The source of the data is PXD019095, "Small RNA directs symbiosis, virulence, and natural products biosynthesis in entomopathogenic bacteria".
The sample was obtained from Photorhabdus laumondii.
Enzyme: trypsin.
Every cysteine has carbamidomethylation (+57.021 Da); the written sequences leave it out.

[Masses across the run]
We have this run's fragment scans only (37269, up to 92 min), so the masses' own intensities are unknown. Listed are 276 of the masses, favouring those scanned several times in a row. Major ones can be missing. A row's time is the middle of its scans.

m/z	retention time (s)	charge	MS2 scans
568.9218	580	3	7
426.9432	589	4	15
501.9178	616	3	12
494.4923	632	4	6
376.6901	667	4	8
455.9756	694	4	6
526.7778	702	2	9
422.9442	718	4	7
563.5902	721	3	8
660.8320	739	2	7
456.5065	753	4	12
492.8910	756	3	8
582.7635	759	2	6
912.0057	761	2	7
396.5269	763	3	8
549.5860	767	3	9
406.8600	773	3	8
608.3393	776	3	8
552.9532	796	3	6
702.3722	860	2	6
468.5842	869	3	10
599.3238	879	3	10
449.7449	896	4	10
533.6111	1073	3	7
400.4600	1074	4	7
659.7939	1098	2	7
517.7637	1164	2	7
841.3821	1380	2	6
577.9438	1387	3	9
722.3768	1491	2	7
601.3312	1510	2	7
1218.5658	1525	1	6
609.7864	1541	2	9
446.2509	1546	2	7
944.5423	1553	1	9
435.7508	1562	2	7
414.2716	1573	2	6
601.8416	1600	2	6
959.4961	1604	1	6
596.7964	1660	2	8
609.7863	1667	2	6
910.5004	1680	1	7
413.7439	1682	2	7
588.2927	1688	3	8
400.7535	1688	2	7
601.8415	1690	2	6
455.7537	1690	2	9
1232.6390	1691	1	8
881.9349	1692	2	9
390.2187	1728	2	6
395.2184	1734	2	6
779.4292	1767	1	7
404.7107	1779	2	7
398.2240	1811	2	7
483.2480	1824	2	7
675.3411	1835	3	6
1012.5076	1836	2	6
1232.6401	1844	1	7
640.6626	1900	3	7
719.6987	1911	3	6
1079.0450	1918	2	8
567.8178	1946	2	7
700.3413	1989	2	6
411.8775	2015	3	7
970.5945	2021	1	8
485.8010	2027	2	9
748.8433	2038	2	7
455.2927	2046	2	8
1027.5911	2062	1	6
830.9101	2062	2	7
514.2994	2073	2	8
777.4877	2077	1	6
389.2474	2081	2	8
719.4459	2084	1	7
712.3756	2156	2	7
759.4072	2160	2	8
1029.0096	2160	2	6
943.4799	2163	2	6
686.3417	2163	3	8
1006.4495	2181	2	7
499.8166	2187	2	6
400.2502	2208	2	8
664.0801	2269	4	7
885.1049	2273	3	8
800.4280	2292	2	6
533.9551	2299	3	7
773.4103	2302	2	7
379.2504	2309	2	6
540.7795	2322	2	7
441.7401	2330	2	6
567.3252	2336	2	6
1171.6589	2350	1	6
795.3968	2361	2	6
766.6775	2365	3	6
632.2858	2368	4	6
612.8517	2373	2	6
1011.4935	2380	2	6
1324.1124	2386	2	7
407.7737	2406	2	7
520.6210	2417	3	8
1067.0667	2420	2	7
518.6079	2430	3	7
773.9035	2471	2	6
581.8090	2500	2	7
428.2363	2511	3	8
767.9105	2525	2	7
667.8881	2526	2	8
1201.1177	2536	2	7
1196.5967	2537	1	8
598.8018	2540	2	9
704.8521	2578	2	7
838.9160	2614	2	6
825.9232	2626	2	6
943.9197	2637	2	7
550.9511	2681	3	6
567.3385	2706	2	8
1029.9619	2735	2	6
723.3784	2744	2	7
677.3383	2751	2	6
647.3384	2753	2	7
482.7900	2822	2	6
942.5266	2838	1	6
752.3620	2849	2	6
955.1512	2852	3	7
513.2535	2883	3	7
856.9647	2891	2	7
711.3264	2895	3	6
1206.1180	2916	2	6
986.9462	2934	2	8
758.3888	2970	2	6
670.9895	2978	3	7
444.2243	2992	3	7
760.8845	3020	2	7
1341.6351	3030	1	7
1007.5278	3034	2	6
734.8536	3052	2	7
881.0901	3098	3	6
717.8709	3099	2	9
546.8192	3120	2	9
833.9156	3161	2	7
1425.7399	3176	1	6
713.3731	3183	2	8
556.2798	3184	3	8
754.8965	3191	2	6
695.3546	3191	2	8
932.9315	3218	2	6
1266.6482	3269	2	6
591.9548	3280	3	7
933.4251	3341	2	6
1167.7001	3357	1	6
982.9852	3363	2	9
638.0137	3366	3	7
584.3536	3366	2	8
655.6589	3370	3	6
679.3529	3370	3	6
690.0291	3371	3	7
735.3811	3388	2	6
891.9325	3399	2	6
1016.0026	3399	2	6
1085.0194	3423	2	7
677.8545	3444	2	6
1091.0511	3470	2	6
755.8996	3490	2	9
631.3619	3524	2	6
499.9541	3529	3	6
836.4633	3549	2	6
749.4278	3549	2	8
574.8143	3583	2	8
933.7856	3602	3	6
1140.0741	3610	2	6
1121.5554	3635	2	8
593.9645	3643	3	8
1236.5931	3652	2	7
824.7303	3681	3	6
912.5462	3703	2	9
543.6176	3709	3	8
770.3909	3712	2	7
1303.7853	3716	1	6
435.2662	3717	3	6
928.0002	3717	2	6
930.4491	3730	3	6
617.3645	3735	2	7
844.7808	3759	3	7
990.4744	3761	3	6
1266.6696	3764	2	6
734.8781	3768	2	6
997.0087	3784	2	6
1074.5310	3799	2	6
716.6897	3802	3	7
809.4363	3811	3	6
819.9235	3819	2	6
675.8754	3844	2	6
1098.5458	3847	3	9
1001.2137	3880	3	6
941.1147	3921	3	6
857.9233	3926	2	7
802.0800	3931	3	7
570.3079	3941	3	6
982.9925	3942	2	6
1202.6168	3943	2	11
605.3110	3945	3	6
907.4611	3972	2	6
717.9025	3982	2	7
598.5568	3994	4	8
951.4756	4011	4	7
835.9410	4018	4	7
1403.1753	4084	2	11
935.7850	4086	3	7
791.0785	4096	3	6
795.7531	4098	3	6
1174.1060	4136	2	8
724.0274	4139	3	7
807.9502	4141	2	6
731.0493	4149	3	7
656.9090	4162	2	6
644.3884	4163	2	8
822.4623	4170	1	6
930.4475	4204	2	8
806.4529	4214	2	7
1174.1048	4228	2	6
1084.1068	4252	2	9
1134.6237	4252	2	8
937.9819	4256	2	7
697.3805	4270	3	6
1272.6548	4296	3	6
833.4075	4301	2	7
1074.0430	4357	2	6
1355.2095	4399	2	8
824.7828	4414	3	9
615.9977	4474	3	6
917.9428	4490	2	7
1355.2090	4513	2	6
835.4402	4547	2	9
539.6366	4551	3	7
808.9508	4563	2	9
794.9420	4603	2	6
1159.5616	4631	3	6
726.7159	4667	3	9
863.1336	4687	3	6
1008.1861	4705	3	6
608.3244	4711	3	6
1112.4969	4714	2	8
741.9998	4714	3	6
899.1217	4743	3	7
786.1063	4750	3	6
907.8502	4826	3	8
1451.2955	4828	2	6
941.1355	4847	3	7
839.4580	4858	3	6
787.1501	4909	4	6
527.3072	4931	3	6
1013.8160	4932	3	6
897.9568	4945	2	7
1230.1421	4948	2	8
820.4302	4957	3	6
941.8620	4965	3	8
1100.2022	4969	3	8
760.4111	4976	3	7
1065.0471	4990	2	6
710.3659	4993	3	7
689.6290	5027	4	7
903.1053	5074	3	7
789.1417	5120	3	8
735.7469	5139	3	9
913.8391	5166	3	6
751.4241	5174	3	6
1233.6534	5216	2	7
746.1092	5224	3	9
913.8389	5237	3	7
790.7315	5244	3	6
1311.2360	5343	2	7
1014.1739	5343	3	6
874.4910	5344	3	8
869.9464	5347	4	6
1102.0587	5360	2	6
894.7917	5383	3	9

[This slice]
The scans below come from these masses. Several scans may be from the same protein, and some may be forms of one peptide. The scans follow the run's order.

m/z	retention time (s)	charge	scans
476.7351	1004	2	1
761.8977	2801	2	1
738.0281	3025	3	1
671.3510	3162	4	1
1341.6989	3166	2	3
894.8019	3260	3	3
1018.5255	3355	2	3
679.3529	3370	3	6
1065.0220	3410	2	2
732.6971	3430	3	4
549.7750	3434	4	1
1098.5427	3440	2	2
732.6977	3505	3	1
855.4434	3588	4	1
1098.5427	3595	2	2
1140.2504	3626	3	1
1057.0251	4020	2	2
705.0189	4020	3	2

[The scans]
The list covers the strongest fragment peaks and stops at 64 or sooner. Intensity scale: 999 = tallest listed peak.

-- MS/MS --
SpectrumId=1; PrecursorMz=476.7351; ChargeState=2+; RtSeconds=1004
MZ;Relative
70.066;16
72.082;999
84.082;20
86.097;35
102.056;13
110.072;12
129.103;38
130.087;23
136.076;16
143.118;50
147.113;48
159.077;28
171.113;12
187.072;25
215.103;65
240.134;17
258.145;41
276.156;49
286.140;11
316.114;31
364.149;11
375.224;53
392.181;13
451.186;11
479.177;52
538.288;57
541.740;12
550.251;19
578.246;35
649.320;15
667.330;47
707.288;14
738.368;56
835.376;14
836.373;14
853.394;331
Possible sequences:
1) VN(deam)AEYVEK, very high, 99%
Source protein: ATP synthase subunit alpha (atpA, Q7NA92)
Ions assigned: 72.082 [immonium V], 84.082 [immonium K-NH3], 102.056 [immonium E], 129.103 [y1-H2O], 130.087 [y1-NH3], 136.076 [immonium Y], 147.113 [y1], 159.077 [internal N(deam)A-CO], 187.072 [internal N(deam)A], 215.103 [b2], 258.145 [a3], 276.156 [y2], 286.140 [b3], 316.114 [internal N(deam)AE], 364.149 [internal AEY], 375.224 [y3], 392.181 [internal EYV], 479.177 [internal N(deam)AEY], 538.288 [y4], 550.251 [a5], 578.246 [b5], 649.320 [y5-H2O], 667.330 [y5], 738.368 [y6], 836.373 [y7-NH3], 853.394 [y7]

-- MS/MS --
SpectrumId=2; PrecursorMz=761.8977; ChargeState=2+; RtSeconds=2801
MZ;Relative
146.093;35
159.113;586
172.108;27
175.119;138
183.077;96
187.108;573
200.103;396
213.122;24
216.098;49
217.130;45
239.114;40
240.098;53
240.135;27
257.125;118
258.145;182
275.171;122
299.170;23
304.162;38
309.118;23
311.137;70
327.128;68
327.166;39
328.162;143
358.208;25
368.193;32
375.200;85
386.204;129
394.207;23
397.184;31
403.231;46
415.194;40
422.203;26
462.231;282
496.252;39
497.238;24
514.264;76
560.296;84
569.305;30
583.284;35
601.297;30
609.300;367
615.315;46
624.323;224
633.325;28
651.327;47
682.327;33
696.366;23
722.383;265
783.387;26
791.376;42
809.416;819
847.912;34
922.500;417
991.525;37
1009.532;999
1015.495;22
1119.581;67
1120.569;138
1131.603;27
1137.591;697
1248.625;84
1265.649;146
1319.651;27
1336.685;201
Possible sequences:
1) SVAQQSLSLFSAER, very high, 99%
Source protein: ATP synthase subunit alpha (atpA, Q7NA92)
Ions assigned: 159.113 [a2], 172.108 [internal AQ-CO], 175.119 [y1], 187.108 [b2], 200.103 [internal AQ], 216.098 [internal QS], 240.135 [b3-H2O], 257.125 [internal QQ], 258.145 [b3], 299.170 [internal VAQ], 304.162 [y2], 328.162 [internal AQQ], 358.208 [a4], 368.193 [b4-H2O], 375.200 [y3], 386.204 [b4], 415.194 [internal AQQS], 462.231 [y4], 496.252 [b5-H2O], 497.238 [b5-NH3], 514.264 [b5], 560.296 [y10-H2O++], 569.305 [y10++], 583.284 [b6-H2O], 601.297 [b6], 609.300 [y5], 624.323 [y11-H2O++], 633.325 [y11++], 696.366 [b7-H2O], 722.383 [y6], 809.416 [y7], 922.500 [y8], 991.525 [y9-H2O], 1009.532 [y9], 1119.581 [y10-H2O], 1120.569 [y10-NH3], 1137.591 [y10], 1248.625 [y11-NH3], 1265.649 [y11], 1319.651 [y12-NH3], 1336.685 [y12]

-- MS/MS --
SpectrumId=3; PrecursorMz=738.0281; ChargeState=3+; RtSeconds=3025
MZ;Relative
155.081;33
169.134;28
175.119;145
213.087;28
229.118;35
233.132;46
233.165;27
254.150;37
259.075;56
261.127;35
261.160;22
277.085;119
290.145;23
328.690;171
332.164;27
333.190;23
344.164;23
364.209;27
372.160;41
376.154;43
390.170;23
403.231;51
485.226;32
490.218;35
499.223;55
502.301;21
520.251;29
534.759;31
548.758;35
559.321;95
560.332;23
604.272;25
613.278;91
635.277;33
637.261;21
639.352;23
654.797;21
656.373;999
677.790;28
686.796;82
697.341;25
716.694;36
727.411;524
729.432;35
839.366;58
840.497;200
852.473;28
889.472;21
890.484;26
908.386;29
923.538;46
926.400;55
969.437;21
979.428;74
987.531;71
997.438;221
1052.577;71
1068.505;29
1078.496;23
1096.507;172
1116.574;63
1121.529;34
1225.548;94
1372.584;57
Possible sequences:
1) GPVEHDGFSAVEM(ox)IAPGVIDR, very high, 99%
Source protein: ATP synthase subunit alpha (atpA, Q7NA92)
Ions assigned: 155.081 [b2], 175.119 [y1], 229.118 [internal VE], 233.132 [internal M(ox)I-CO], 254.150 [b3], 259.075 [internal EM(ox)-H2O], 261.127 [internal M(ox)I], 277.085 [internal EM(ox)], 290.145 [y2], 328.690 [y6++], 332.164 [internal M(ox)IA], 364.209 [y7++], 372.160 [internal EM(ox)I-H2O], 376.154 [internal VEM(ox)], 390.170 [internal EM(ox)I], 403.231 [y3], 490.218 [b10-H2O++], 499.223 [b10++], 502.301 [y4], 520.251 [b5], 548.758 [b11++], 559.321 [y5], 560.332 [y5 iso1], 604.272 [b12-H2O++], 613.278 [b12++], 635.277 [b6], 639.352 [y6-NH3], 656.373 [y6], 677.790 [b13-H2O++], 686.796 [b13++], 716.694 [precursor-CH4SO+++], 727.411 [y7], 839.366 [b8], 840.497 [y8], 908.386 [b9-H2O], 923.538 [y9-CH4SO], 926.400 [b9], 969.437 [a10], 979.428 [b10-H2O], 987.531 [y9], 997.438 [b10], 1052.577 [y10-CH4SO], 1068.505 [a11], 1078.496 [b11-H2O], 1096.507 [b11], 1116.574 [y10], 1225.548 [b12], 1372.584 [b13]

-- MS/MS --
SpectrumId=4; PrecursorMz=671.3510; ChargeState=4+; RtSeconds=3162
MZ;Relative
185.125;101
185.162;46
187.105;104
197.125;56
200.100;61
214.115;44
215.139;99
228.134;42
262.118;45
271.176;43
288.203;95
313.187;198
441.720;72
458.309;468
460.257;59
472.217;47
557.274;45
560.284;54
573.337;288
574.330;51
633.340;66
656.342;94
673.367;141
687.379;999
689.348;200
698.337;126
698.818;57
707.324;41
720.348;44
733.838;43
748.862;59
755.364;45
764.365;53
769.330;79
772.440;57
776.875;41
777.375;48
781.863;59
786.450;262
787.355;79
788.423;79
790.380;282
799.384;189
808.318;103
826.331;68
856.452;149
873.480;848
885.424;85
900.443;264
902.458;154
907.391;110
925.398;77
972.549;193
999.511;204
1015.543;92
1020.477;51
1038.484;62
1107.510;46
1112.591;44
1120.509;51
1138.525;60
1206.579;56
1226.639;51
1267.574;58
Possible sequences:
1) IAQFNVVSEAHNEGTIVSVNDGIIR, very high, 99%
Source protein: ATP synthase subunit alpha (atpA, Q7NA92)
Ions assigned: 187.105 [internal VS], 197.125 [internal TI-H2O], 200.100 [internal AQ], 214.115 [internal NV], 215.139 [internal TI], 262.118 [internal FN], 271.176 [y2-NH3], 288.203 [y2], 313.187 [b3], 458.309 [y4], 460.257 [b4], 557.274 [b5-NH3], 573.337 [y5], 656.342 [b6-NH3], 673.367 [b6], 687.379 [y6], 720.348 [b13++], 748.862 [b14++], 772.440 [b7], 786.450 [y7], 790.380 [b15-H2O++], 799.384 [b15++], 856.452 [y8-NH3], 873.480 [y8], 972.549 [y9]
Probable co-eluting peptide: DRVEDATLVLNVGDAVEAK (3+, m/z 672.02): 689.348 [y7], 787.355 [b7], 788.423 [y8], 900.443 [b8], 902.458 [y9], 999.511 [b9], 1015.543 [y10], 1112.591 [b10], 1226.639 [b11]

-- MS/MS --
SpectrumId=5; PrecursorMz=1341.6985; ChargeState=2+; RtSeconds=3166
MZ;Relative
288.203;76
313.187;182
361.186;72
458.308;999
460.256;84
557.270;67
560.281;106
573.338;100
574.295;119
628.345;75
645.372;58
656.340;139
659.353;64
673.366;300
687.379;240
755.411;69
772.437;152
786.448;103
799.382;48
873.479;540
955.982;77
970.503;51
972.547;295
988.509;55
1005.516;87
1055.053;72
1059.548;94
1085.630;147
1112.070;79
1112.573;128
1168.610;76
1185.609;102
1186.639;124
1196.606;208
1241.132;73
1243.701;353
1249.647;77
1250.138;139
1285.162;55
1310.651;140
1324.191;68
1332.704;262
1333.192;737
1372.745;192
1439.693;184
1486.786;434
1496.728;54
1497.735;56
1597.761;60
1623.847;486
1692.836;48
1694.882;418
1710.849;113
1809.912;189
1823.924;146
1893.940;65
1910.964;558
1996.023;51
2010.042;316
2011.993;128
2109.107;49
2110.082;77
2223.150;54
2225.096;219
Same neutral mass as scan 4, at another charge and at about the same time. The peaks in common include that scan's b15++, y2, y4, y5, y6, y7, y8 and y9.
Possible sequences:
1) IAQFNVVSEAHNEGTIVSVNDGIIR, very high, 99%
Source protein: ATP synthase subunit alpha (atpA, Q7NA92)
Ions assigned: 288.203 [y2], 313.187 [b3], 361.186 [internal FNV], 458.308 [y4], 460.256 [b4], 557.270 [b5-NH3], 573.338 [y5], 574.295 [b5], 645.372 [a6], 656.340 [b6-NH3], 673.366 [b6], 687.379 [y6], 755.411 [b7-NH3], 772.437 [b7], 786.448 [y7], 799.382 [b15++], 873.479 [y8], 955.982 [y18++], 970.503 [b9-H2O], 972.547 [y9], 988.509 [b9], 1005.516 [y19++], 1055.053 [y20++], 1059.548 [b10], 1085.630 [y10], 1112.070 [y21++], 1112.573 [y21++ iso1], 1168.610 [a11], 1185.609 [y22++], 1196.606 [b11], 1241.132 [y23-NH3++], 1243.701 [y12], 1249.647 [y23++], 1250.138 [y23++ iso1], 1285.162 [y24++], 1310.651 [b12], 1333.192 [precursor-NH3++], 1372.745 [y13], 1439.693 [b13], 1486.786 [y14], 1597.761 [b15], 1623.847 [y15], 1692.836 [b16-H2O], 1694.882 [y16], 1710.849 [b16], 1809.912 [b17], 1823.924 [y17], 1893.940 [y18-NH3], 1910.964 [y18], 1996.023 [b19], 2010.042 [y19], 2109.107 [y20], 2110.082 [y20 iso1], 2223.150 [y21], 2225.096 [b21]

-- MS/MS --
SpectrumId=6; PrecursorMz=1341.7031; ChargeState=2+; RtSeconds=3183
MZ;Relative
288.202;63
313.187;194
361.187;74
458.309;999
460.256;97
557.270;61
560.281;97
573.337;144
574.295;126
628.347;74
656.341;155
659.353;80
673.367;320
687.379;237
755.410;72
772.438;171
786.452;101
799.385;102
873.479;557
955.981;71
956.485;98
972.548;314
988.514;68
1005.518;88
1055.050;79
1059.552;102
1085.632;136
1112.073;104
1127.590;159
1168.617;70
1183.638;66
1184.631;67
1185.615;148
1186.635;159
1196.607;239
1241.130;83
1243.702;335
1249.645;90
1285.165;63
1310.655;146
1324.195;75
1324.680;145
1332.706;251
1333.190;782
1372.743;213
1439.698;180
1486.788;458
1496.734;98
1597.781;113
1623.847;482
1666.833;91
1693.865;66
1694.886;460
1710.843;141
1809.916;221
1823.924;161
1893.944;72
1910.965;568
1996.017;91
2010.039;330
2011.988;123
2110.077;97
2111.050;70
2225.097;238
The same precursor as scan 5 and at about the same time. Recurring here: that scan's y18++, y19, y19++, y20++, y21++, y22++, y23++ and y24++.
Possible sequences:
1) IAQFNVVSEAHNEGTIVSVNDGIIR, very high, 99%
Source protein: ATP synthase subunit alpha (atpA, Q7NA92)
Ions assigned: 288.202 [y2], 313.187 [b3], 361.187 [internal FNV], 458.309 [y4], 460.256 [b4], 557.270 [b5-NH3], 573.337 [y5], 574.295 [b5], 656.341 [b6-NH3], 673.367 [b6], 687.379 [y6], 755.410 [b7-NH3], 772.438 [b7], 786.452 [y7], 799.385 [b15++], 873.479 [y8], 955.981 [y18++], 956.485 [y18++ iso1], 972.548 [y9], 988.514 [b9], 1005.518 [y19++], 1055.050 [y20++], 1059.552 [b10], 1085.632 [y10], 1112.073 [y21++], 1168.617 [a11], 1185.615 [y22++], 1196.607 [b11], 1241.130 [y23-NH3++], 1243.702 [y12], 1249.645 [y23++], 1285.165 [y24++], 1310.655 [b12], 1332.706 [precursor-H2O++], 1333.190 [precursor-NH3++], 1372.743 [y13], 1439.698 [b13], 1486.788 [y14], 1496.734 [b14], 1597.781 [b15], 1623.847 [y15], 1694.886 [y16], 1710.843 [b16], 1809.916 [b17], 1823.924 [y17], 1893.944 [y18-NH3], 1910.965 [y18], 1996.017 [b19], 2010.039 [y19], 2110.077 [b20], 2111.050 [b20 iso1], 2225.097 [b21]

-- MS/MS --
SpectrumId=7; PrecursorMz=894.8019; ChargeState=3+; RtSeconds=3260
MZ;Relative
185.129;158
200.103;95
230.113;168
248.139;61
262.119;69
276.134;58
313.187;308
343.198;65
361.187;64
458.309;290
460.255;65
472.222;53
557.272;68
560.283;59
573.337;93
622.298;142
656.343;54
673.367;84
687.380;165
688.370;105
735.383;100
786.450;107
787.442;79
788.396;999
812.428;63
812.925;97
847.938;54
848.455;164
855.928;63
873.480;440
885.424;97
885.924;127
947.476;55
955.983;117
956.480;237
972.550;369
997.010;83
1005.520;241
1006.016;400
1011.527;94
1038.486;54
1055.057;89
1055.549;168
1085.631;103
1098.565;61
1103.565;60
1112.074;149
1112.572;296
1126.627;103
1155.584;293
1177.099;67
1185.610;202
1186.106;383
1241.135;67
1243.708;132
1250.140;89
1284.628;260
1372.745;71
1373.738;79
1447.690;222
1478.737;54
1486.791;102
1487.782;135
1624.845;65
The same neutral mass as scan 5, at another charge, but 2 min later. Shared peaks include scan 5's y12, y13, y14, y18++, y19++, y20++, y21++ and y22++.
Possible sequences:
1) IAQFNVVSEAHNEGTIVSVNDGIIR, very high, 99%
Source protein: ATP synthase subunit alpha (atpA, Q7NA92)
Ions assigned: 185.129 [b2], 200.103 [internal AQ], 248.139 [internal QF-CO], 262.119 [internal FN], 276.134 [internal QF], 313.187 [b3], 361.187 [internal FNV], 458.309 [y4], 460.255 [b4], 557.272 [b5-NH3], 573.337 [y5], 656.343 [b6-NH3], 673.367 [b6], 687.380 [y6], 735.383 [y14-NH3++], 786.450 [y7], 787.442 [y7 iso1], 812.428 [y15++], 812.925 [y15++ iso1], 847.938 [y16++], 855.928 [b16++], 873.480 [y8], 947.476 [y18-NH3++], 955.983 [y18++], 956.480 [y18++ iso1], 972.550 [y9], 997.010 [y19-NH3++], 1005.520 [y19++], 1006.016 [y19++ iso1], 1055.057 [y20++], 1055.549 [y20++ iso1], 1085.631 [y10], 1103.565 [y21-NH3++], 1112.074 [y21++], 1112.572 [y21++ iso1], 1177.099 [y22-NH3++], 1185.610 [y22++], 1186.106 [y22++ iso1], 1241.135 [y23-NH3++], 1243.708 [y12], 1372.745 [y13], 1373.738 [y13 iso1], 1486.791 [y14], 1487.782 [y14 iso1]

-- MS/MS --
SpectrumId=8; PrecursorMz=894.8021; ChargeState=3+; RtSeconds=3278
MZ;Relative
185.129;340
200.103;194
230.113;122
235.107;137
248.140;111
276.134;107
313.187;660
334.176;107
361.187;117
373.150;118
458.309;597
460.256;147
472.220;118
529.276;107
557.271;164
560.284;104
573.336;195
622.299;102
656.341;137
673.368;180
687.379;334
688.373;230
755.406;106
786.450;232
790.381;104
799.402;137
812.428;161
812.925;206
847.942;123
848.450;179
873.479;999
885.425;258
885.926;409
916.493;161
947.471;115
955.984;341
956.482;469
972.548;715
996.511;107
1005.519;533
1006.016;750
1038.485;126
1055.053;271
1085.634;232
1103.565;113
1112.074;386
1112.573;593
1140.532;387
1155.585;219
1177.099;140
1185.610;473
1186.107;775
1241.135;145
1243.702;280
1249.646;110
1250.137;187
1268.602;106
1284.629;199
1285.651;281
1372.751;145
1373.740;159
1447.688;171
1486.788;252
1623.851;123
The same precursor as scan 7 and at about the same time. Shared peaks include scan 7's y14, y15++, y16++, y18++, y19++, y20++, y21++ and y22++.
Possible sequences:
1) IAQFNVVSEAHNEGTIVSVNDGIIR, very high, 99%
Source protein: ATP synthase subunit alpha (atpA, Q7NA92)
Ions assigned: 185.129 [b2], 200.103 [internal AQ], 248.140 [internal QF-CO], 276.134 [internal QF], 313.187 [b3], 361.187 [internal FNV], 458.309 [y4], 460.256 [b4], 557.271 [b5-NH3], 573.336 [y5], 656.341 [b6-NH3], 673.368 [b6], 687.379 [y6], 688.373 [y6 iso1], 755.406 [b7-NH3], 786.450 [y7], 790.381 [b15-H2O++], 812.428 [y15++], 812.925 [y15++ iso1], 847.942 [y16++], 848.450 [y16++ iso1], 873.479 [y8], 947.471 [y18-NH3++], 955.984 [y18++], 956.482 [y18++ iso1], 972.548 [y9], 996.511 [y19-H2O++], 1005.519 [y19++], 1006.016 [y19++ iso1], 1055.053 [y20++], 1085.634 [y10], 1103.565 [y21-NH3++], 1112.074 [y21++], 1112.573 [y21++ iso1], 1177.099 [y22-NH3++], 1185.610 [y22++], 1186.107 [y22++ iso1], 1241.135 [y23-NH3++], 1243.702 [y12], 1249.646 [y23++], 1250.137 [y23++ iso1], 1372.751 [y13], 1373.740 [y13 iso1], 1486.788 [y14], 1623.851 [y15]

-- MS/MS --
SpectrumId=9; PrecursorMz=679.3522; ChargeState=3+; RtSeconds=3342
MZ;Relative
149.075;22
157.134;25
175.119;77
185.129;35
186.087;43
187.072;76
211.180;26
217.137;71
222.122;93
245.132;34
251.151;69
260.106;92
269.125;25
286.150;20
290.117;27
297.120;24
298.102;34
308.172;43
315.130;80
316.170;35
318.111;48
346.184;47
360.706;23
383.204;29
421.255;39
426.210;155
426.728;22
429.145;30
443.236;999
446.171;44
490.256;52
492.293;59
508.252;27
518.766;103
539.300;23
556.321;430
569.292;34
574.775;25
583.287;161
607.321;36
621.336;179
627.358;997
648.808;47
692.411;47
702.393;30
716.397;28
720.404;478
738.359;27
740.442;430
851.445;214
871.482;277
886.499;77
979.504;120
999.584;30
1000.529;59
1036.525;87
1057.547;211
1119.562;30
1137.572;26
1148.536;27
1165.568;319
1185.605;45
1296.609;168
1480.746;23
Possible sequences:
1) IHGLAEVMQGEMIALPGNR, very high, 99%
Source protein: ATP synthase subunit alpha (atpA, Q7NA92)
Ions assigned: 157.134 [internal LA-CO], 175.119 [y1], 185.129 [internal LA], 186.087 [internal QG], 187.072 [internal GE], 217.137 [internal MI-CO], 222.122 [y4++], 245.132 [internal MI], 251.151 [b2], 260.106 [internal MQ], 269.125 [internal PGN], 297.120 [internal QGE-H2O], 308.172 [b3], 315.130 [internal QGE], 316.170 [internal MIA], 318.111 [internal GEM], 346.184 [y3], 360.706 [b7++], 421.255 [b4], 443.236 [y4], 446.171 [internal MQGE], 490.256 [b9++], 492.293 [b5], 518.766 [b10++], 556.321 [y5], 574.775 [b11-NH3++], 583.287 [b11++], 621.336 [b6], 627.358 [y6], 648.808 [b12++], 692.411 [a7], 702.393 [b7-H2O], 720.404 [b7], 740.442 [y7], 851.445 [b8], 871.482 [y8], 979.504 [b9], 1000.529 [y9], 1036.525 [b10], 1057.547 [y10], 1137.572 [a11], 1148.536 [b11-NH3], 1165.568 [b11], 1185.605 [y11], 1296.609 [b12]

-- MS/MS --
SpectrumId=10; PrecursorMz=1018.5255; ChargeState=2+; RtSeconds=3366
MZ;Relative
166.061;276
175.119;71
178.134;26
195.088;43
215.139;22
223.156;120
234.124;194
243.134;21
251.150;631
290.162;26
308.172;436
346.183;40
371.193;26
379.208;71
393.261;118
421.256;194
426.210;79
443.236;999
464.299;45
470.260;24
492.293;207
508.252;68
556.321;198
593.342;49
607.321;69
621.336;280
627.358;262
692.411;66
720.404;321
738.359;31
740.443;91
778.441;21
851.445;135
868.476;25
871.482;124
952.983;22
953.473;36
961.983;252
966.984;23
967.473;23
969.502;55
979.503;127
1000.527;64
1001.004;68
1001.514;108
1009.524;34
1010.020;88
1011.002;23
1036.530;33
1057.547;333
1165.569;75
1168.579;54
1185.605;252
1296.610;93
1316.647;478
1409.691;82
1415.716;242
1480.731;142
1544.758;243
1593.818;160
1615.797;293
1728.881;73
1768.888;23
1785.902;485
The same neutral mass as scan 9, in a different charge state and at about the same time. Shared peaks include scan 9's y4, y5, y6, y7, y8, y9, y10 and y11.
Possible sequences:
1) IHGLAEVMQGEMIALPGNR, very high, 99%
Source protein: ATP synthase subunit alpha (atpA, Q7NA92)
Ions assigned: 175.119 [y1], 195.088 [internal HG], 223.156 [a2], 251.150 [b2], 290.162 [b3-H2O], 308.172 [b3], 346.183 [y3], 371.193 [internal GLAE], 379.208 [internal HGLA], 393.261 [a4], 421.256 [b4], 426.210 [y4-NH3], 443.236 [y4], 464.299 [a5], 492.293 [b5], 556.321 [y5], 593.342 [a6], 621.336 [b6], 627.358 [y6], 692.411 [a7], 720.404 [b7], 740.443 [y7], 851.445 [b8], 871.482 [y8], 952.983 [y18-H2O++], 953.473 [y18-NH3++], 961.983 [y18++], 979.503 [b9], 1000.527 [y9], 1009.524 [precursor-H2O++], 1010.020 [precursor-NH3++], 1036.530 [b10], 1057.547 [y10], 1165.569 [b11], 1168.579 [y11-NH3], 1185.605 [y11], 1296.610 [b12], 1316.647 [y12], 1409.691 [b13], 1415.716 [y13], 1480.731 [b14], 1544.758 [y14], 1593.818 [b15], 1615.797 [y15], 1728.881 [y16], 1768.888 [y17-NH3], 1785.902 [y17]

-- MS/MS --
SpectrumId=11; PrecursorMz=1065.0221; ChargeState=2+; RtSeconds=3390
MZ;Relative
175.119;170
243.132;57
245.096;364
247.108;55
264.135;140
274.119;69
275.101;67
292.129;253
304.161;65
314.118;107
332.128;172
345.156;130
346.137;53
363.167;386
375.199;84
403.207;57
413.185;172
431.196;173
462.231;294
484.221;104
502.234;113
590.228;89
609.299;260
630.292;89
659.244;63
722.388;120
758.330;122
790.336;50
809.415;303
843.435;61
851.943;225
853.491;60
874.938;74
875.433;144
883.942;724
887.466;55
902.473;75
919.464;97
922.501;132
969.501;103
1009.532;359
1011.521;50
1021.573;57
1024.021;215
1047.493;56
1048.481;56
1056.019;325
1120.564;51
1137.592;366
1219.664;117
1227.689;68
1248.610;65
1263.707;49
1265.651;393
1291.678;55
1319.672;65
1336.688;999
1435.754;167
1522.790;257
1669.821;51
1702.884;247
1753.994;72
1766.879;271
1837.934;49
Against scan 2, this peptide measures about 606.25 Da heavier. Shared peaks include scan 2's y5, y6, y7, y8, y9, y10, y11 and y12.
Possible sequences:
1) QYAPM(ox)SVAQQSLSLFSAER, very high, 99%
Source protein: ATP synthase subunit alpha (atpA, Q7NA92)
Ions assigned: 175.119 [y1], 245.096 [internal PM(ox)], 264.135 [a2], 274.119 [b2-H2O], 275.101 [b2-NH3], 292.129 [b2], 304.161 [y2], 314.118 [internal PM(ox)S-H2O], 332.128 [internal PM(ox)S], 345.156 [b3-H2O], 346.137 [b3-NH3], 363.167 [b3], 375.199 [y3], 431.196 [internal PM(ox)SV], 462.231 [y4], 502.234 [internal PM(ox)SVA], 590.228 [b5-NH3], 609.299 [y5], 630.292 [b6-CH4SO], 722.388 [y6], 809.415 [y7], 851.943 [y16-CH4SO++], 874.938 [y16-H2O++], 875.433 [y16-NH3++], 883.942 [y16++], 887.466 [y17-CH4SO++], 919.464 [y17++], 922.501 [y8], 1009.532 [y9], 1056.019 [precursor-H2O++], 1120.564 [y10-NH3], 1137.592 [y10], 1265.651 [y11], 1319.672 [y12-NH3], 1336.688 [y12], 1435.754 [y13], 1522.790 [y14], 1669.821 [y15], 1702.884 [y16-CH4SO], 1766.879 [y16]

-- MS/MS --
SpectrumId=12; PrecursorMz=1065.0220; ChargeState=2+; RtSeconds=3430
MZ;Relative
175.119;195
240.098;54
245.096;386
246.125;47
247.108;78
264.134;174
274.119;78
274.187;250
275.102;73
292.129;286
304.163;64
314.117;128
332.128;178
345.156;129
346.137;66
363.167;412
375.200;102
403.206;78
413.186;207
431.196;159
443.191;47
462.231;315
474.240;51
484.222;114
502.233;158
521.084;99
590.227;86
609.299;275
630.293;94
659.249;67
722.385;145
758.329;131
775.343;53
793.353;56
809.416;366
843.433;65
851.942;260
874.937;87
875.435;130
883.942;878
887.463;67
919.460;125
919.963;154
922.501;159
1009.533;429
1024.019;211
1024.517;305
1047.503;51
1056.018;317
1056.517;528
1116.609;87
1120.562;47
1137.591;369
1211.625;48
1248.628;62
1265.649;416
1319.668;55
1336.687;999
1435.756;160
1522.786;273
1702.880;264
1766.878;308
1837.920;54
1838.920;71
The same precursor as scan 11. Shared peaks include that scan's y10, y11, y12, y13, y14, y16, y16++ and y17++.
Possible sequences:
1) QYAPM(ox)SVAQQSLSLFSAER, very high, 99%
Source protein: ATP synthase subunit alpha (atpA, Q7NA92)
Ions assigned: 175.119 [y1], 245.096 [internal PM(ox)], 264.134 [a2], 274.119 [b2-H2O], 275.102 [b2-NH3], 292.129 [b2], 304.163 [y2], 314.117 [internal PM(ox)S-H2O], 332.128 [internal PM(ox)S], 345.156 [b3-H2O], 346.137 [b3-NH3], 363.167 [b3], 375.200 [y3], 431.196 [internal PM(ox)SV], 443.191 [b4-NH3], 462.231 [y4], 502.233 [internal PM(ox)SVA], 590.227 [b5-NH3], 609.299 [y5], 630.293 [b6-CH4SO], 722.385 [y6], 775.343 [b7-H2O], 793.353 [b7], 809.416 [y7], 851.942 [y16-CH4SO++], 874.937 [y16-H2O++], 875.435 [y16-NH3++], 883.942 [y16++], 887.463 [y17-CH4SO++], 919.460 [y17++], 919.963 [y17++ iso1], 922.501 [y8], 1009.533 [y9], 1056.018 [precursor-H2O++], 1056.517 [precursor-NH3++], 1120.562 [y10-NH3], 1137.591 [y10], 1248.628 [y11-NH3], 1265.649 [y11], 1319.668 [y12-NH3], 1336.687 [y12], 1435.756 [y13], 1522.786 [y14], 1702.880 [y16-CH4SO], 1766.878 [y16], 1837.920 [y17], 1838.920 [y17 iso1]

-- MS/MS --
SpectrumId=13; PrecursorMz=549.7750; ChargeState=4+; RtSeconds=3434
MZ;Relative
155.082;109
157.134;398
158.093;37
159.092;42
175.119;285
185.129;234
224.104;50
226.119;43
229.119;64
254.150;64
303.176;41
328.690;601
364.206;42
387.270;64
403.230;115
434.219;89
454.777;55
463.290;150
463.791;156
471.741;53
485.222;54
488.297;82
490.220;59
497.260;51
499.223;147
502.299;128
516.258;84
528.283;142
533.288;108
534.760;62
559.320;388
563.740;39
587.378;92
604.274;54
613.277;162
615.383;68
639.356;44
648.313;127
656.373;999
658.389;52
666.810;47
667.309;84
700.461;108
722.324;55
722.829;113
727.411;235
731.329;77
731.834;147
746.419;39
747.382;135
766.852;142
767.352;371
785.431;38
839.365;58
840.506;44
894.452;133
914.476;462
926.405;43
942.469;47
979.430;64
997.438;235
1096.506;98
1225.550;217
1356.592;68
Against scan 3, the neutral mass is about 15.99 Da lighter. Shared peaks include that scan's y1, y3, y4, y5, y6, y6++, y7 and y7++. Shifted by that mass: that scan's b13 to 1356.592.
Possible sequences:
1) GPVEHDGFSAVEMIAPGVIDR, very high, 99%
Source protein: ATP synthase subunit alpha (atpA, Q7NA92)
Ions assigned: 155.082 [b2], 157.134 [internal IA-CO], 158.093 [y1-NH3], 175.119 [y1], 185.129 [internal IA], 226.119 [internal APG], 229.119 [internal VE], 254.150 [b3], 328.690 [y6++], 364.206 [y7++], 403.230 [y3], 490.220 [b10-H2O++], 499.223 [b10++], 502.299 [y4], 559.320 [y5], 604.274 [b12-H2O++], 613.277 [b12++], 648.313 [y18+++], 656.373 [y6], 727.411 [y7], 839.365 [b8], 926.405 [b9], 979.430 [b10-H2O], 997.438 [b10], 1096.506 [b11], 1225.550 [b12], 1356.592 [b13]

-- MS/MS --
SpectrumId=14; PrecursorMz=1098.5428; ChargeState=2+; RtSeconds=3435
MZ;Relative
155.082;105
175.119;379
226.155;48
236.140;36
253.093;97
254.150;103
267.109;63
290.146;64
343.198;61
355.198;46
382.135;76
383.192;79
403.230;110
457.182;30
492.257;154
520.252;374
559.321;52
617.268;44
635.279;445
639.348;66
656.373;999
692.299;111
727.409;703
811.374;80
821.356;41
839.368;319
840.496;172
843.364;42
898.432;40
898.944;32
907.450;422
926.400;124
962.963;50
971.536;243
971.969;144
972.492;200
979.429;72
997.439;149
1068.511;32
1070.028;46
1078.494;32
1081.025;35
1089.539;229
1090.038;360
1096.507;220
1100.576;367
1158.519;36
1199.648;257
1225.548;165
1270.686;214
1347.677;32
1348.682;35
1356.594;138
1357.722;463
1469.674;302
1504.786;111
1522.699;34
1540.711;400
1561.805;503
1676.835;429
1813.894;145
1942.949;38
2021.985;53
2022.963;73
The same neutral mass as scan 13, in a different charge state and at about the same time. The peaks in common include scan 13's b11, b12, b13, y1, y3, y5, y6 and y7.
Possible sequences:
1) GPVEHDGFSAVEMIAPGVIDR, very high, 99%
Source protein: ATP synthase subunit alpha (atpA, Q7NA92)
Ions assigned: 155.082 [b2], 175.119 [y1], 226.155 [a3], 236.140 [b3-H2O], 253.093 [internal HD], 254.150 [b3], 267.109 [internal EH], 290.146 [y2], 355.198 [a4], 382.135 [internal EHD], 383.192 [b4], 403.230 [y3], 457.182 [internal HDGF], 492.257 [a5], 520.252 [b5], 559.321 [y5], 617.268 [b6-H2O], 635.279 [b6], 639.348 [y6-NH3], 656.373 [y6], 692.299 [b7], 727.409 [y7], 811.374 [a8], 821.356 [b8-H2O], 839.368 [b8], 840.496 [y8], 898.944 [y17-NH3++], 907.450 [y17++], 926.400 [b9], 962.963 [y18-H2O++], 971.536 [y9], 971.969 [y18++], 979.429 [b10-H2O], 997.439 [b10], 1068.511 [a11], 1070.028 [y20++], 1078.494 [b11-H2O], 1089.539 [precursor-H2O++], 1090.038 [precursor-NH3++], 1096.507 [b11], 1100.576 [y10], 1199.648 [y11], 1225.548 [b12], 1270.686 [y12], 1356.594 [b13], 1357.722 [y13], 1469.674 [b14], 1504.786 [y14], 1522.699 [b15-H2O], 1540.711 [b15], 1561.805 [y15], 1676.835 [y16], 1813.894 [y17], 1942.949 [y18]

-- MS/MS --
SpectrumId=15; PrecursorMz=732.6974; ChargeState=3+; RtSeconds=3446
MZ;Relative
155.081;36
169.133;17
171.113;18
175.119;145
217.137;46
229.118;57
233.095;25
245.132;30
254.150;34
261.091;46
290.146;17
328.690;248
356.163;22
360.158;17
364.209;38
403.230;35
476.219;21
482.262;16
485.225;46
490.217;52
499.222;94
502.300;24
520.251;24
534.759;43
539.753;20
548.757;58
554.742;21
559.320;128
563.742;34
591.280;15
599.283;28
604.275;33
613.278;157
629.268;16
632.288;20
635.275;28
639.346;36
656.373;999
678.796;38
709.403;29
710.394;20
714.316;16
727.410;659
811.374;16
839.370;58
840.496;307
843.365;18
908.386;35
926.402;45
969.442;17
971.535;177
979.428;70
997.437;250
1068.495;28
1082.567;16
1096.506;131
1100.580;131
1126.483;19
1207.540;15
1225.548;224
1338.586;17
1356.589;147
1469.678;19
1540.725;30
The same neutral mass as scan 13, in a different charge state and at about the same time. Shared peaks include that scan's y1, y3, y4, y5, y6, y6++, y7 and y7++.
Possible sequences:
1) GPVEHDGFSAVEMIAPGVIDR, very high, 99%
Source protein: ATP synthase subunit alpha (atpA, Q7NA92)
Ions assigned: 155.081 [b2], 171.113 [internal AV], 175.119 [y1], 217.137 [internal MI-CO], 229.118 [internal VE], 233.095 [internal EM-CO], 245.132 [internal MI], 254.150 [b3], 261.091 [internal EM], 290.146 [y2], 328.690 [y6++], 360.158 [internal VEM], 364.209 [y7++], 403.230 [y3], 482.262 [internal PGVID], 490.217 [b10-H2O++], 499.222 [b10++], 502.300 [y4], 520.251 [b5], 539.753 [b11-H2O++], 548.757 [b11++], 559.320 [y5], 604.275 [b12-H2O++], 613.278 [b12++], 635.275 [b6], 639.346 [y6-NH3], 656.373 [y6], 678.796 [b13++], 709.403 [y7-H2O], 710.394 [y7-H2O iso1], 727.410 [y7], 811.374 [a8], 839.370 [b8], 840.496 [y8], 908.386 [b9-H2O], 926.402 [b9], 969.442 [a10], 971.535 [y9], 979.428 [b10-H2O], 997.437 [b10], 1082.567 [y10-H2O], 1096.506 [b11], 1100.580 [y10], 1207.540 [b12-H2O], 1225.548 [b12], 1338.586 [b13-H2O], 1356.589 [b13], 1469.678 [b14]

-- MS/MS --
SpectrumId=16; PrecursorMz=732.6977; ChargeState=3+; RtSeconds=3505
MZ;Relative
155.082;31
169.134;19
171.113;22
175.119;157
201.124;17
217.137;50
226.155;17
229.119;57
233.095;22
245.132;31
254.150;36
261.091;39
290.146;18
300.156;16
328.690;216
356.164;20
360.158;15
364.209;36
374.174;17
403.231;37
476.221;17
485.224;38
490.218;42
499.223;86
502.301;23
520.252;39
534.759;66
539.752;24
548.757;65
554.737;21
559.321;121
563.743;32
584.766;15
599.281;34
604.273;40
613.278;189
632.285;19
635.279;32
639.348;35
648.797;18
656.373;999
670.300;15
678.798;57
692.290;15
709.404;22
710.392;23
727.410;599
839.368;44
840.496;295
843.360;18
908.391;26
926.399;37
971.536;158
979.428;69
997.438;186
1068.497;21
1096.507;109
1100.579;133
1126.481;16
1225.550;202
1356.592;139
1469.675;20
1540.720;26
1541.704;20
The same neutral mass as scan 14, in a different charge state. Shared peaks include that scan's y2, y3, y5, y6, y7, y8, y9 and y10.
Possible sequences:
1) GPVEHDGFSAVEMIAPGVIDR, very high, 99%
Source protein: ATP synthase subunit alpha (atpA, Q7NA92)
Ions assigned: 155.082 [b2], 171.113 [internal AV], 175.119 [y1], 201.124 [internal VE-CO], 217.137 [internal MI-CO], 226.155 [a3], 229.119 [internal VE], 233.095 [internal EM-CO], 245.132 [internal MI], 254.150 [b3], 261.091 [internal EM], 290.146 [y2], 300.156 [internal AVE], 328.690 [y6++], 356.164 [internal EMI-H2O], 360.158 [internal VEM], 364.209 [y7++], 374.174 [internal EMI], 403.231 [y3], 490.218 [b10-H2O++], 499.223 [b10++], 502.301 [y4], 520.252 [b5], 539.752 [b11-H2O++], 548.757 [b11++], 559.321 [y5], 604.273 [b12-H2O++], 613.278 [b12++], 635.279 [b6], 639.348 [y6-NH3], 656.373 [y6], 678.798 [b13++], 709.404 [y7-H2O], 727.410 [y7], 839.368 [b8], 840.496 [y8], 908.391 [b9-H2O], 926.399 [b9], 971.536 [y9], 979.428 [b10-H2O], 997.438 [b10], 1068.497 [a11], 1096.507 [b11], 1100.579 [y10], 1225.550 [b12], 1356.592 [b13], 1469.675 [b14], 1540.720 [b15], 1541.704 [b15 iso1]

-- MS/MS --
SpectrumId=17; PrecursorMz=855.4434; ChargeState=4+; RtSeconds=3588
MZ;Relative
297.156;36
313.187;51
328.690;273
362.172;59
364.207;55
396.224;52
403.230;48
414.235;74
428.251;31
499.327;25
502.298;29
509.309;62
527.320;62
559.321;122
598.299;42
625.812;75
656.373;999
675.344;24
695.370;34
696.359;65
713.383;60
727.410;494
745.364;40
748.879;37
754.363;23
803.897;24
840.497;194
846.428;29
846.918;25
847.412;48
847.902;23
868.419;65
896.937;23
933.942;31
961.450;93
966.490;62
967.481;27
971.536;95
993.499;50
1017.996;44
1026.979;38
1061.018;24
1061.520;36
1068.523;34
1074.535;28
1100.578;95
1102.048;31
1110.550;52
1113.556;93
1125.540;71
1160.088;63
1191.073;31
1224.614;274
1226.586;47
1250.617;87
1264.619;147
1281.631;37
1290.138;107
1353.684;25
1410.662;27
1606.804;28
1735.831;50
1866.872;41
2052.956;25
Against scan 16, the neutral mass is about 1222.67 Da heavier. The peaks in common include scan 16's y5, y6, y6++, y7, y7++, y8, y9 and y10. Shifted by that mass, divided by the ion's charge: scan 16's b10++ to 1110.550 (b22++ here), b11++ to 1160.088 (b23++ here), b12++ to 1224.614 (b24++ here), b13++ to 1290.138 (b25++ here).
Possible sequences:
1) VVNTLGEPIDGKGPVEHDGFSAVEMIAPGVIDR, high, 90%
Source protein: ATP synthase subunit alpha (atpA, Q7NA92)
Ions assigned: 313.187 [b3], 328.690 [y6++], 364.207 [y7++], 396.224 [b4-H2O], 403.230 [y3], 414.235 [b4], 428.251 [internal VNTL], 499.327 [a5], 502.298 [y4], 509.309 [b5-H2O], 527.320 [b5], 559.321 [y5], 656.373 [y6], 695.370 [b7-H2O], 696.359 [b7-NH3], 713.383 [b7], 727.410 [y7], 840.497 [y8], 971.536 [y9], 1061.018 [y20-H2O++], 1061.520 [y20-NH3++], 1100.578 [y10], 1102.048 [b22-NH3++], 1110.550 [b22++], 1160.088 [b23++], 1224.614 [b24++], 1290.138 [b25++], 1353.684 [y26++]
Probable co-eluting peptide: DVFVHFSAIQSEGFK (2+, m/z 855.93): 362.172 [b3], 598.299 [b5], 745.364 [b6], 966.490 [y9], 1113.556 [y10], 1250.617 [y11]

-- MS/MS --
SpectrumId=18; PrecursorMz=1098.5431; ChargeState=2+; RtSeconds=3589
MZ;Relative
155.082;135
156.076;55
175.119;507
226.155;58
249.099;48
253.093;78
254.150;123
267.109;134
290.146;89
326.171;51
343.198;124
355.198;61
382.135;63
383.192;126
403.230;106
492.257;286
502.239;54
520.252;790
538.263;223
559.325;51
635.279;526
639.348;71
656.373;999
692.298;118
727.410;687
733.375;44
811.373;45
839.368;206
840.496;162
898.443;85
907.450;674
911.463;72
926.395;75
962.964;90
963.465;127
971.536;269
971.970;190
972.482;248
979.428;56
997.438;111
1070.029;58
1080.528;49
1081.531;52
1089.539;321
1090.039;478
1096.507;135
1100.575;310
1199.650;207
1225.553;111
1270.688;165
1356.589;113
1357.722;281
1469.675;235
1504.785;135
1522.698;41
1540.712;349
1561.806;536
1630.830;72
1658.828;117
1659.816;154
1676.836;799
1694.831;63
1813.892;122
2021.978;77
Same neutral mass as scan 16, in a different charge state. The peaks in common include scan 16's y2, y3, y5, y6, y7, y8, y9 and y10.
Possible sequences:
1) GPVEHDGFSAVEMIAPGVIDR, very high, 99%
Source protein: ATP synthase subunit alpha (atpA, Q7NA92)
Ions assigned: 155.082 [b2], 175.119 [y1], 226.155 [a3], 249.099 [internal EH-H2O], 253.093 [internal HD], 254.150 [b3], 267.109 [internal EH], 290.146 [y2], 326.171 [internal PVE], 355.198 [a4], 382.135 [internal EHD], 383.192 [b4], 403.230 [y3], 492.257 [a5], 502.239 [b5-H2O], 520.252 [b5], 559.325 [y5], 635.279 [b6], 639.348 [y6-NH3], 656.373 [y6], 692.298 [b7], 727.410 [y7], 811.373 [a8], 839.368 [b8], 840.496 [y8], 898.443 [y17-H2O++], 907.450 [y17++], 926.395 [b9], 962.964 [y18-H2O++], 963.465 [y18-NH3++], 971.536 [y9], 971.970 [y18++], 972.482 [y18++ iso1], 979.428 [b10-H2O], 997.438 [b10], 1070.029 [y20++], 1089.539 [precursor-H2O++], 1090.039 [precursor-NH3++], 1096.507 [b11], 1100.575 [y10], 1199.650 [y11], 1225.553 [b12], 1270.688 [y12], 1356.589 [b13], 1357.722 [y13], 1469.675 [b14], 1504.785 [y14], 1522.698 [b15-H2O], 1540.712 [b15], 1561.806 [y15], 1658.828 [y16-H2O], 1659.816 [y16-NH3], 1676.836 [y16], 1813.892 [y17], 2021.978 [b20]

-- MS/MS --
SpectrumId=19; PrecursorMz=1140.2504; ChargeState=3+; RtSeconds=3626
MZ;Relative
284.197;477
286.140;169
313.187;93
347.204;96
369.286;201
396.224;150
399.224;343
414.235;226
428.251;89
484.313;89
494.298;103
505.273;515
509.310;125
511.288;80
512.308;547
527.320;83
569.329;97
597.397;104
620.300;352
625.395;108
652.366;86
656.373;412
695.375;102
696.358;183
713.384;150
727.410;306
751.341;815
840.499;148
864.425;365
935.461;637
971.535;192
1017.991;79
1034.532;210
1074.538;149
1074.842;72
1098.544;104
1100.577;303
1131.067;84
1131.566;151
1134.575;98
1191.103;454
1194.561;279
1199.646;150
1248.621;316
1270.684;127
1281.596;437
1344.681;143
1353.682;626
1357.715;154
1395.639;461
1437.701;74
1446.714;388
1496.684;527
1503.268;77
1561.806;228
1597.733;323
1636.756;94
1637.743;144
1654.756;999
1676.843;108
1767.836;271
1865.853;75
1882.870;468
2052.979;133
Same neutral mass as scan 17, in a different charge state. Recurring here: scan 17's b5, b7, y6, y7, y8, y9, y10 and y26++.
Possible sequences:
1) VVNTLGEPIDGKGPVEHDGFSAVEMIAPGVIDR, very high, 99%
Source protein: ATP synthase subunit alpha (atpA, Q7NA92)
Ions assigned: 286.140 [internal IDG], 313.187 [b3], 396.224 [b4-H2O], 414.235 [b4], 428.251 [internal VNTL], 509.310 [b5-H2O], 511.288 [internal PIDGK], 527.320 [b5], 656.373 [y6], 695.375 [b7-H2O], 696.358 [b7-NH3], 713.384 [b7], 727.410 [y7], 840.499 [y8], 971.535 [y9], 1098.544 [y21++], 1100.577 [y10], 1134.575 [precursor-NH3+++], 1191.103 [y23++], 1199.646 [y11], 1248.621 [y24++], 1270.684 [y12], 1344.681 [y26-H2O++], 1353.682 [y26++], 1357.715 [y13], 1437.701 [y28-H2O++], 1446.714 [y28++], 1503.268 [y29++], 1561.806 [y15], 1676.843 [y16]
Probable co-eluting peptide: IIGIDLGTTNSCVAIMDGTTAR (2+, m/z 1140.07): 284.197 [b3], 347.204 [y3], 505.273 [y5], 512.308 [b5], 620.300 [y6], 625.395 [b6], 751.341 [y7], 864.425 [y8], 935.461 [y9], 1034.532 [y10], 1194.561 [y11], 1281.596 [y12], 1395.639 [y13], 1496.684 [y14], 1597.733 [y15], 1654.756 [y16], 1767.836 [y17], 1882.870 [y18], 2052.979 [y20]

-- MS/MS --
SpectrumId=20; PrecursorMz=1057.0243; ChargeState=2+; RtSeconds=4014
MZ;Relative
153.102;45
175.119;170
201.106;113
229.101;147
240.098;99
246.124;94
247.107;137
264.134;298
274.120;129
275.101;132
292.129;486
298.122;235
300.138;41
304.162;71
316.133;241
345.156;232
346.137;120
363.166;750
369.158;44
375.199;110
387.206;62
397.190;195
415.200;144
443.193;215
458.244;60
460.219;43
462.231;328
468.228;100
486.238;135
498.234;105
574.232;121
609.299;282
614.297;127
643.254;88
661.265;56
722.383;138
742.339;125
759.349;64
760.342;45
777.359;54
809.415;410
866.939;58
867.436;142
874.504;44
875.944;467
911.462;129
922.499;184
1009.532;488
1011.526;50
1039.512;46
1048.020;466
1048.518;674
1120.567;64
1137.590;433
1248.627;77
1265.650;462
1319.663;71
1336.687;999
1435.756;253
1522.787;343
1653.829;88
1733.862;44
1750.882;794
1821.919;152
Relative to scan 12, the neutral mass is about 16.00 Da lighter. Shared peaks include that scan's y7, y8, y9, y10, y11, y12, y13 and y14. Shifted by that mass, divided by the ion's charge: scan 12's b7 to 777.359, y16 to 1750.882, y16++ to 875.944, y17 to 1821.919, y17++ to 911.462.
Possible sequences:
1) QYAPMSVAQQSLSLFSAER, very high, 99%
Source protein: ATP synthase subunit alpha (atpA, Q7NA92)
Ions assigned: 175.119 [y1], 201.106 [internal PM-CO], 229.101 [internal PM], 264.134 [a2], 274.120 [b2-H2O], 275.101 [b2-NH3], 292.129 [b2], 298.122 [internal PMS-H2O], 300.138 [internal APM], 304.162 [y2], 316.133 [internal PMS], 345.156 [b3-H2O], 346.137 [b3-NH3], 363.166 [b3], 375.199 [y3], 415.200 [internal PMSV], 443.193 [b4-NH3], 460.219 [b4], 462.231 [y4], 486.238 [internal PMSVA], 574.232 [b5-NH3], 609.299 [y5], 614.297 [internal PMSVAQ], 661.265 [b6-NH3], 722.383 [y6], 759.349 [b7-H2O], 760.342 [b7-H2O iso1], 777.359 [b7], 809.415 [y7], 866.939 [y16-H2O++], 867.436 [y16-NH3++], 875.944 [y16++], 911.462 [y17++], 922.499 [y8], 1009.532 [y9], 1048.020 [precursor-H2O++], 1048.518 [precursor-NH3++], 1120.567 [y10-NH3], 1137.590 [y10], 1248.627 [y11-NH3], 1265.650 [y11], 1319.663 [y12-NH3], 1336.687 [y12], 1435.756 [y13], 1522.787 [y14], 1653.829 [y15], 1733.862 [y16-NH3], 1750.882 [y16], 1821.919 [y17]

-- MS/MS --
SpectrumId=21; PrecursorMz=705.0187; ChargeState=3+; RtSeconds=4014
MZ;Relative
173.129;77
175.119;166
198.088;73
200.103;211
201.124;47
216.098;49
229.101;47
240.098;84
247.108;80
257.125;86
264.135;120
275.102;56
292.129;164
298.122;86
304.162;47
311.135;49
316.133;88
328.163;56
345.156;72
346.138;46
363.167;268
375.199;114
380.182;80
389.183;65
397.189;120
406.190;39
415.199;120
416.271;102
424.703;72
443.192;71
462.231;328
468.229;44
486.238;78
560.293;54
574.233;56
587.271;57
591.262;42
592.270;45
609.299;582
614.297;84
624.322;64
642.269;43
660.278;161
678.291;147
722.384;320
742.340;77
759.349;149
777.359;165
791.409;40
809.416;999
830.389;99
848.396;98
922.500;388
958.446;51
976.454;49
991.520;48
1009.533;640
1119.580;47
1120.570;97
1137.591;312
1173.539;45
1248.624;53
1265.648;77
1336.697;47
Same neutral mass as scan 20, in a different charge state and at about the same time. Recurring here: that scan's y5, y6, y7, y8, y9, y10, y11 and y12.
Possible sequences:
1) QYAPMSVAQQSLSLFSAER, very high, 99%
Source protein: ATP synthase subunit alpha (atpA, Q7NA92)
Ions assigned: 173.129 [internal SL-CO], 175.119 [y1], 198.088 [internal QS-H2O], 200.103 [internal AQ], 201.124 [internal SL], 216.098 [internal QS], 229.101 [internal PM], 257.125 [internal QQ], 264.135 [a2], 275.102 [b2-NH3], 292.129 [b2], 298.122 [internal PMS-H2O], 304.162 [y2], 316.133 [internal PMS], 328.163 [internal AQQ], 345.156 [b3-H2O], 346.138 [b3-NH3], 363.167 [b3], 375.199 [y3], 389.183 [internal MSVA], 415.199 [internal PMSV], 443.192 [b4-NH3], 462.231 [y4], 486.238 [internal PMSVA], 560.293 [y10-H2O++], 574.233 [b5-NH3], 591.262 [b5], 592.270 [y5-NH3], 609.299 [y5], 614.297 [internal PMSVAQ], 624.322 [y11-H2O++], 660.278 [b6-H2O], 678.291 [b6], 722.384 [y6], 759.349 [b7-H2O], 777.359 [b7], 791.409 [y7-H2O], 809.416 [y7], 830.389 [b8-H2O], 848.396 [b8], 922.500 [y8], 958.446 [b9-H2O], 976.454 [b9], 991.520 [y9-H2O], 1009.533 [y9], 1119.580 [y10-H2O], 1120.570 [y10-NH3], 1137.591 [y10], 1173.539 [b11-H2O], 1248.624 [y11-NH3], 1265.648 [y11], 1336.697 [y12]

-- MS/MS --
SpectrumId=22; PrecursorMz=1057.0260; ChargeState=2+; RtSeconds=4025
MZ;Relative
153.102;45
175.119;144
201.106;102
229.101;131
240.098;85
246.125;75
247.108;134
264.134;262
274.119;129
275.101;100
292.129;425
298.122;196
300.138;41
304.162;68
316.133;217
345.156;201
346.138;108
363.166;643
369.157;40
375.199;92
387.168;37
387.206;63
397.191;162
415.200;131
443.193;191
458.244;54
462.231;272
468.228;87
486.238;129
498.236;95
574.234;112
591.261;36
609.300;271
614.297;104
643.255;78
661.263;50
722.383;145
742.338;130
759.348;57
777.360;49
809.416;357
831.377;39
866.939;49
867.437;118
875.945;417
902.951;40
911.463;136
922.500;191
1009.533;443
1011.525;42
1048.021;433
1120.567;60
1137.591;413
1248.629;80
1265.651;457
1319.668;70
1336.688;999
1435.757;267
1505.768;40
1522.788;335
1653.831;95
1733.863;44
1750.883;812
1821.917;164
The same neutral mass as scan 21, in a different charge state and at about the same time. Shared peaks include scan 21's y5, y6, y7, y8, y9, y10, y11 and y12.
Possible sequences:
1) QYAPMSVAQQSLSLFSAER, very high, 99%
Source protein: ATP synthase subunit alpha (atpA, Q7NA92)
Ions assigned: 175.119 [y1], 201.106 [internal PM-CO], 229.101 [internal PM], 264.134 [a2], 274.119 [b2-H2O], 275.101 [b2-NH3], 292.129 [b2], 298.122 [internal PMS-H2O], 300.138 [internal APM], 304.162 [y2], 316.133 [internal PMS], 345.156 [b3-H2O], 346.138 [b3-NH3], 363.166 [b3], 375.199 [y3], 387.168 [internal APMS], 415.200 [internal PMSV], 443.193 [b4-NH3], 462.231 [y4], 486.238 [internal PMSVA], 574.234 [b5-NH3], 591.261 [b5], 609.300 [y5], 614.297 [internal PMSVAQ], 661.263 [b6-NH3], 722.383 [y6], 759.348 [b7-H2O], 777.360 [b7], 809.416 [y7], 831.377 [b8-NH3], 866.939 [y16-H2O++], 867.437 [y16-NH3++], 875.945 [y16++], 902.951 [y17-NH3++], 911.463 [y17++], 922.500 [y8], 1009.533 [y9], 1048.021 [precursor-H2O++], 1120.567 [y10-NH3], 1137.591 [y10], 1248.629 [y11-NH3], 1265.651 [y11], 1319.668 [y12-NH3], 1336.688 [y12], 1435.757 [y13], 1505.768 [y14-NH3], 1522.788 [y14], 1653.831 [y15], 1733.863 [y16-NH3], 1750.883 [y16], 1821.917 [y17]

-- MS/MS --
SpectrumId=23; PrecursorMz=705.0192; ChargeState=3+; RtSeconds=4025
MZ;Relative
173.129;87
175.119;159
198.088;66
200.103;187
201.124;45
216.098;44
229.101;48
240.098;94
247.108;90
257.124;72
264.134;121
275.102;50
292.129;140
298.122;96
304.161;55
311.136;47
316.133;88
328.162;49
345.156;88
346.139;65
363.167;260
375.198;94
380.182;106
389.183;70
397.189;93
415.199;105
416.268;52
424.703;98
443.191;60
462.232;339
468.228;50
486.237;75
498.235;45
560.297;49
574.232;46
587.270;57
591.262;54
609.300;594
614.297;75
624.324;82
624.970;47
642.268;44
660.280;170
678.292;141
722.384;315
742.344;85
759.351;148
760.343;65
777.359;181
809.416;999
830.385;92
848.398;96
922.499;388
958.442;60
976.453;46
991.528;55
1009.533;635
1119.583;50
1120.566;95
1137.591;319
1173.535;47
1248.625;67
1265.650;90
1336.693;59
Same precursor as scan 21 and at about the same time. Shared peaks include that scan's y5, y6, y7, y8, y9, y10, y11 and y12.
Possible sequences:
1) QYAPMSVAQQSLSLFSAER, very high, 99%
Source protein: ATP synthase subunit alpha (atpA, Q7NA92)
Ions assigned: 173.129 [internal SL-CO], 175.119 [y1], 198.088 [internal QS-H2O], 200.103 [internal AQ], 201.124 [internal SL], 216.098 [internal QS], 229.101 [internal PM], 257.124 [internal QQ], 264.134 [a2], 275.102 [b2-NH3], 292.129 [b2], 298.122 [internal PMS-H2O], 304.161 [y2], 316.133 [internal PMS], 328.162 [internal AQQ], 345.156 [b3-H2O], 346.139 [b3-NH3], 363.167 [b3], 375.198 [y3], 389.183 [internal MSVA], 415.199 [internal PMSV], 443.191 [b4-NH3], 462.232 [y4], 486.237 [internal PMSVA], 560.297 [y10-H2O++], 574.232 [b5-NH3], 591.262 [b5], 609.300 [y5], 614.297 [internal PMSVAQ], 624.324 [y11-H2O++], 660.280 [b6-H2O], 678.292 [b6], 722.384 [y6], 759.351 [b7-H2O], 760.343 [b7-H2O iso1], 777.359 [b7], 809.416 [y7], 830.385 [b8-H2O], 848.398 [b8], 922.499 [y8], 958.442 [b9-H2O], 976.453 [b9], 991.528 [y9-H2O], 1009.533 [y9], 1119.583 [y10-H2O], 1120.566 [y10-NH3], 1137.591 [y10], 1173.535 [b11-H2O], 1248.625 [y11-NH3], 1265.650 [y11], 1336.693 [y12]

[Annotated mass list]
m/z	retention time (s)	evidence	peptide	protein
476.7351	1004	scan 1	VN(deam)AEYVEK	atpA
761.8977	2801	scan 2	SVAQQSLSLFSAER	atpA
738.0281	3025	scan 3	GPVEHDGFSAVEM(ox)IAPGVIDR	atpA
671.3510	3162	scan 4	IAQFNVVSEAHNEGTIVSVNDGIIR	atpA
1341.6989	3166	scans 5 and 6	IAQFNVVSEAHNEGTIVSVNDGIIR	atpA
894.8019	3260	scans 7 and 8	IAQFNVVSEAHNEGTIVSVNDGIIR	atpA
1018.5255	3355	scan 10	IHGLAEVMQGEMIALPGNR	atpA
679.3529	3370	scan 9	IHGLAEVMQGEMIALPGNR	atpA
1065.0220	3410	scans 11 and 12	QYAPM(ox)SVAQQSLSLFSAER	atpA
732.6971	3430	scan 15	GPVEHDGFSAVEMIAPGVIDR	atpA
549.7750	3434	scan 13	GPVEHDGFSAVEMIAPGVIDR	atpA
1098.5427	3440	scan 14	GPVEHDGFSAVEMIAPGVIDR	atpA
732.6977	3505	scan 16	GPVEHDGFSAVEMIAPGVIDR	atpA
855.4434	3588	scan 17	VVNTLGEPIDGKGPVEHDGFSAVEMIAPGVIDR	atpA
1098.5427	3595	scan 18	GPVEHDGFSAVEMIAPGVIDR	atpA
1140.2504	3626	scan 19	VVNTLGEPIDGKGPVEHDGFSAVEMIAPGVIDR	atpA
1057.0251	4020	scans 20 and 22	QYAPMSVAQQSLSLFSAER	atpA
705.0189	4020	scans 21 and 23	QYAPMSVAQQSLSLFSAER	atpA

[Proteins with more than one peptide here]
- Scans 1, 2, 3, 4, 5, 6, 7, 8, 9, 10, 11, 12, 13, 14, 15, 16, 17, 18, 19, 20, 21, 22 and 23: 7 peptides of ATP synthase subunit alpha (atpA, Q7NA92). These scans cover residues 16-59, 107-139, 304-311 and 435-453 of its 513 residues.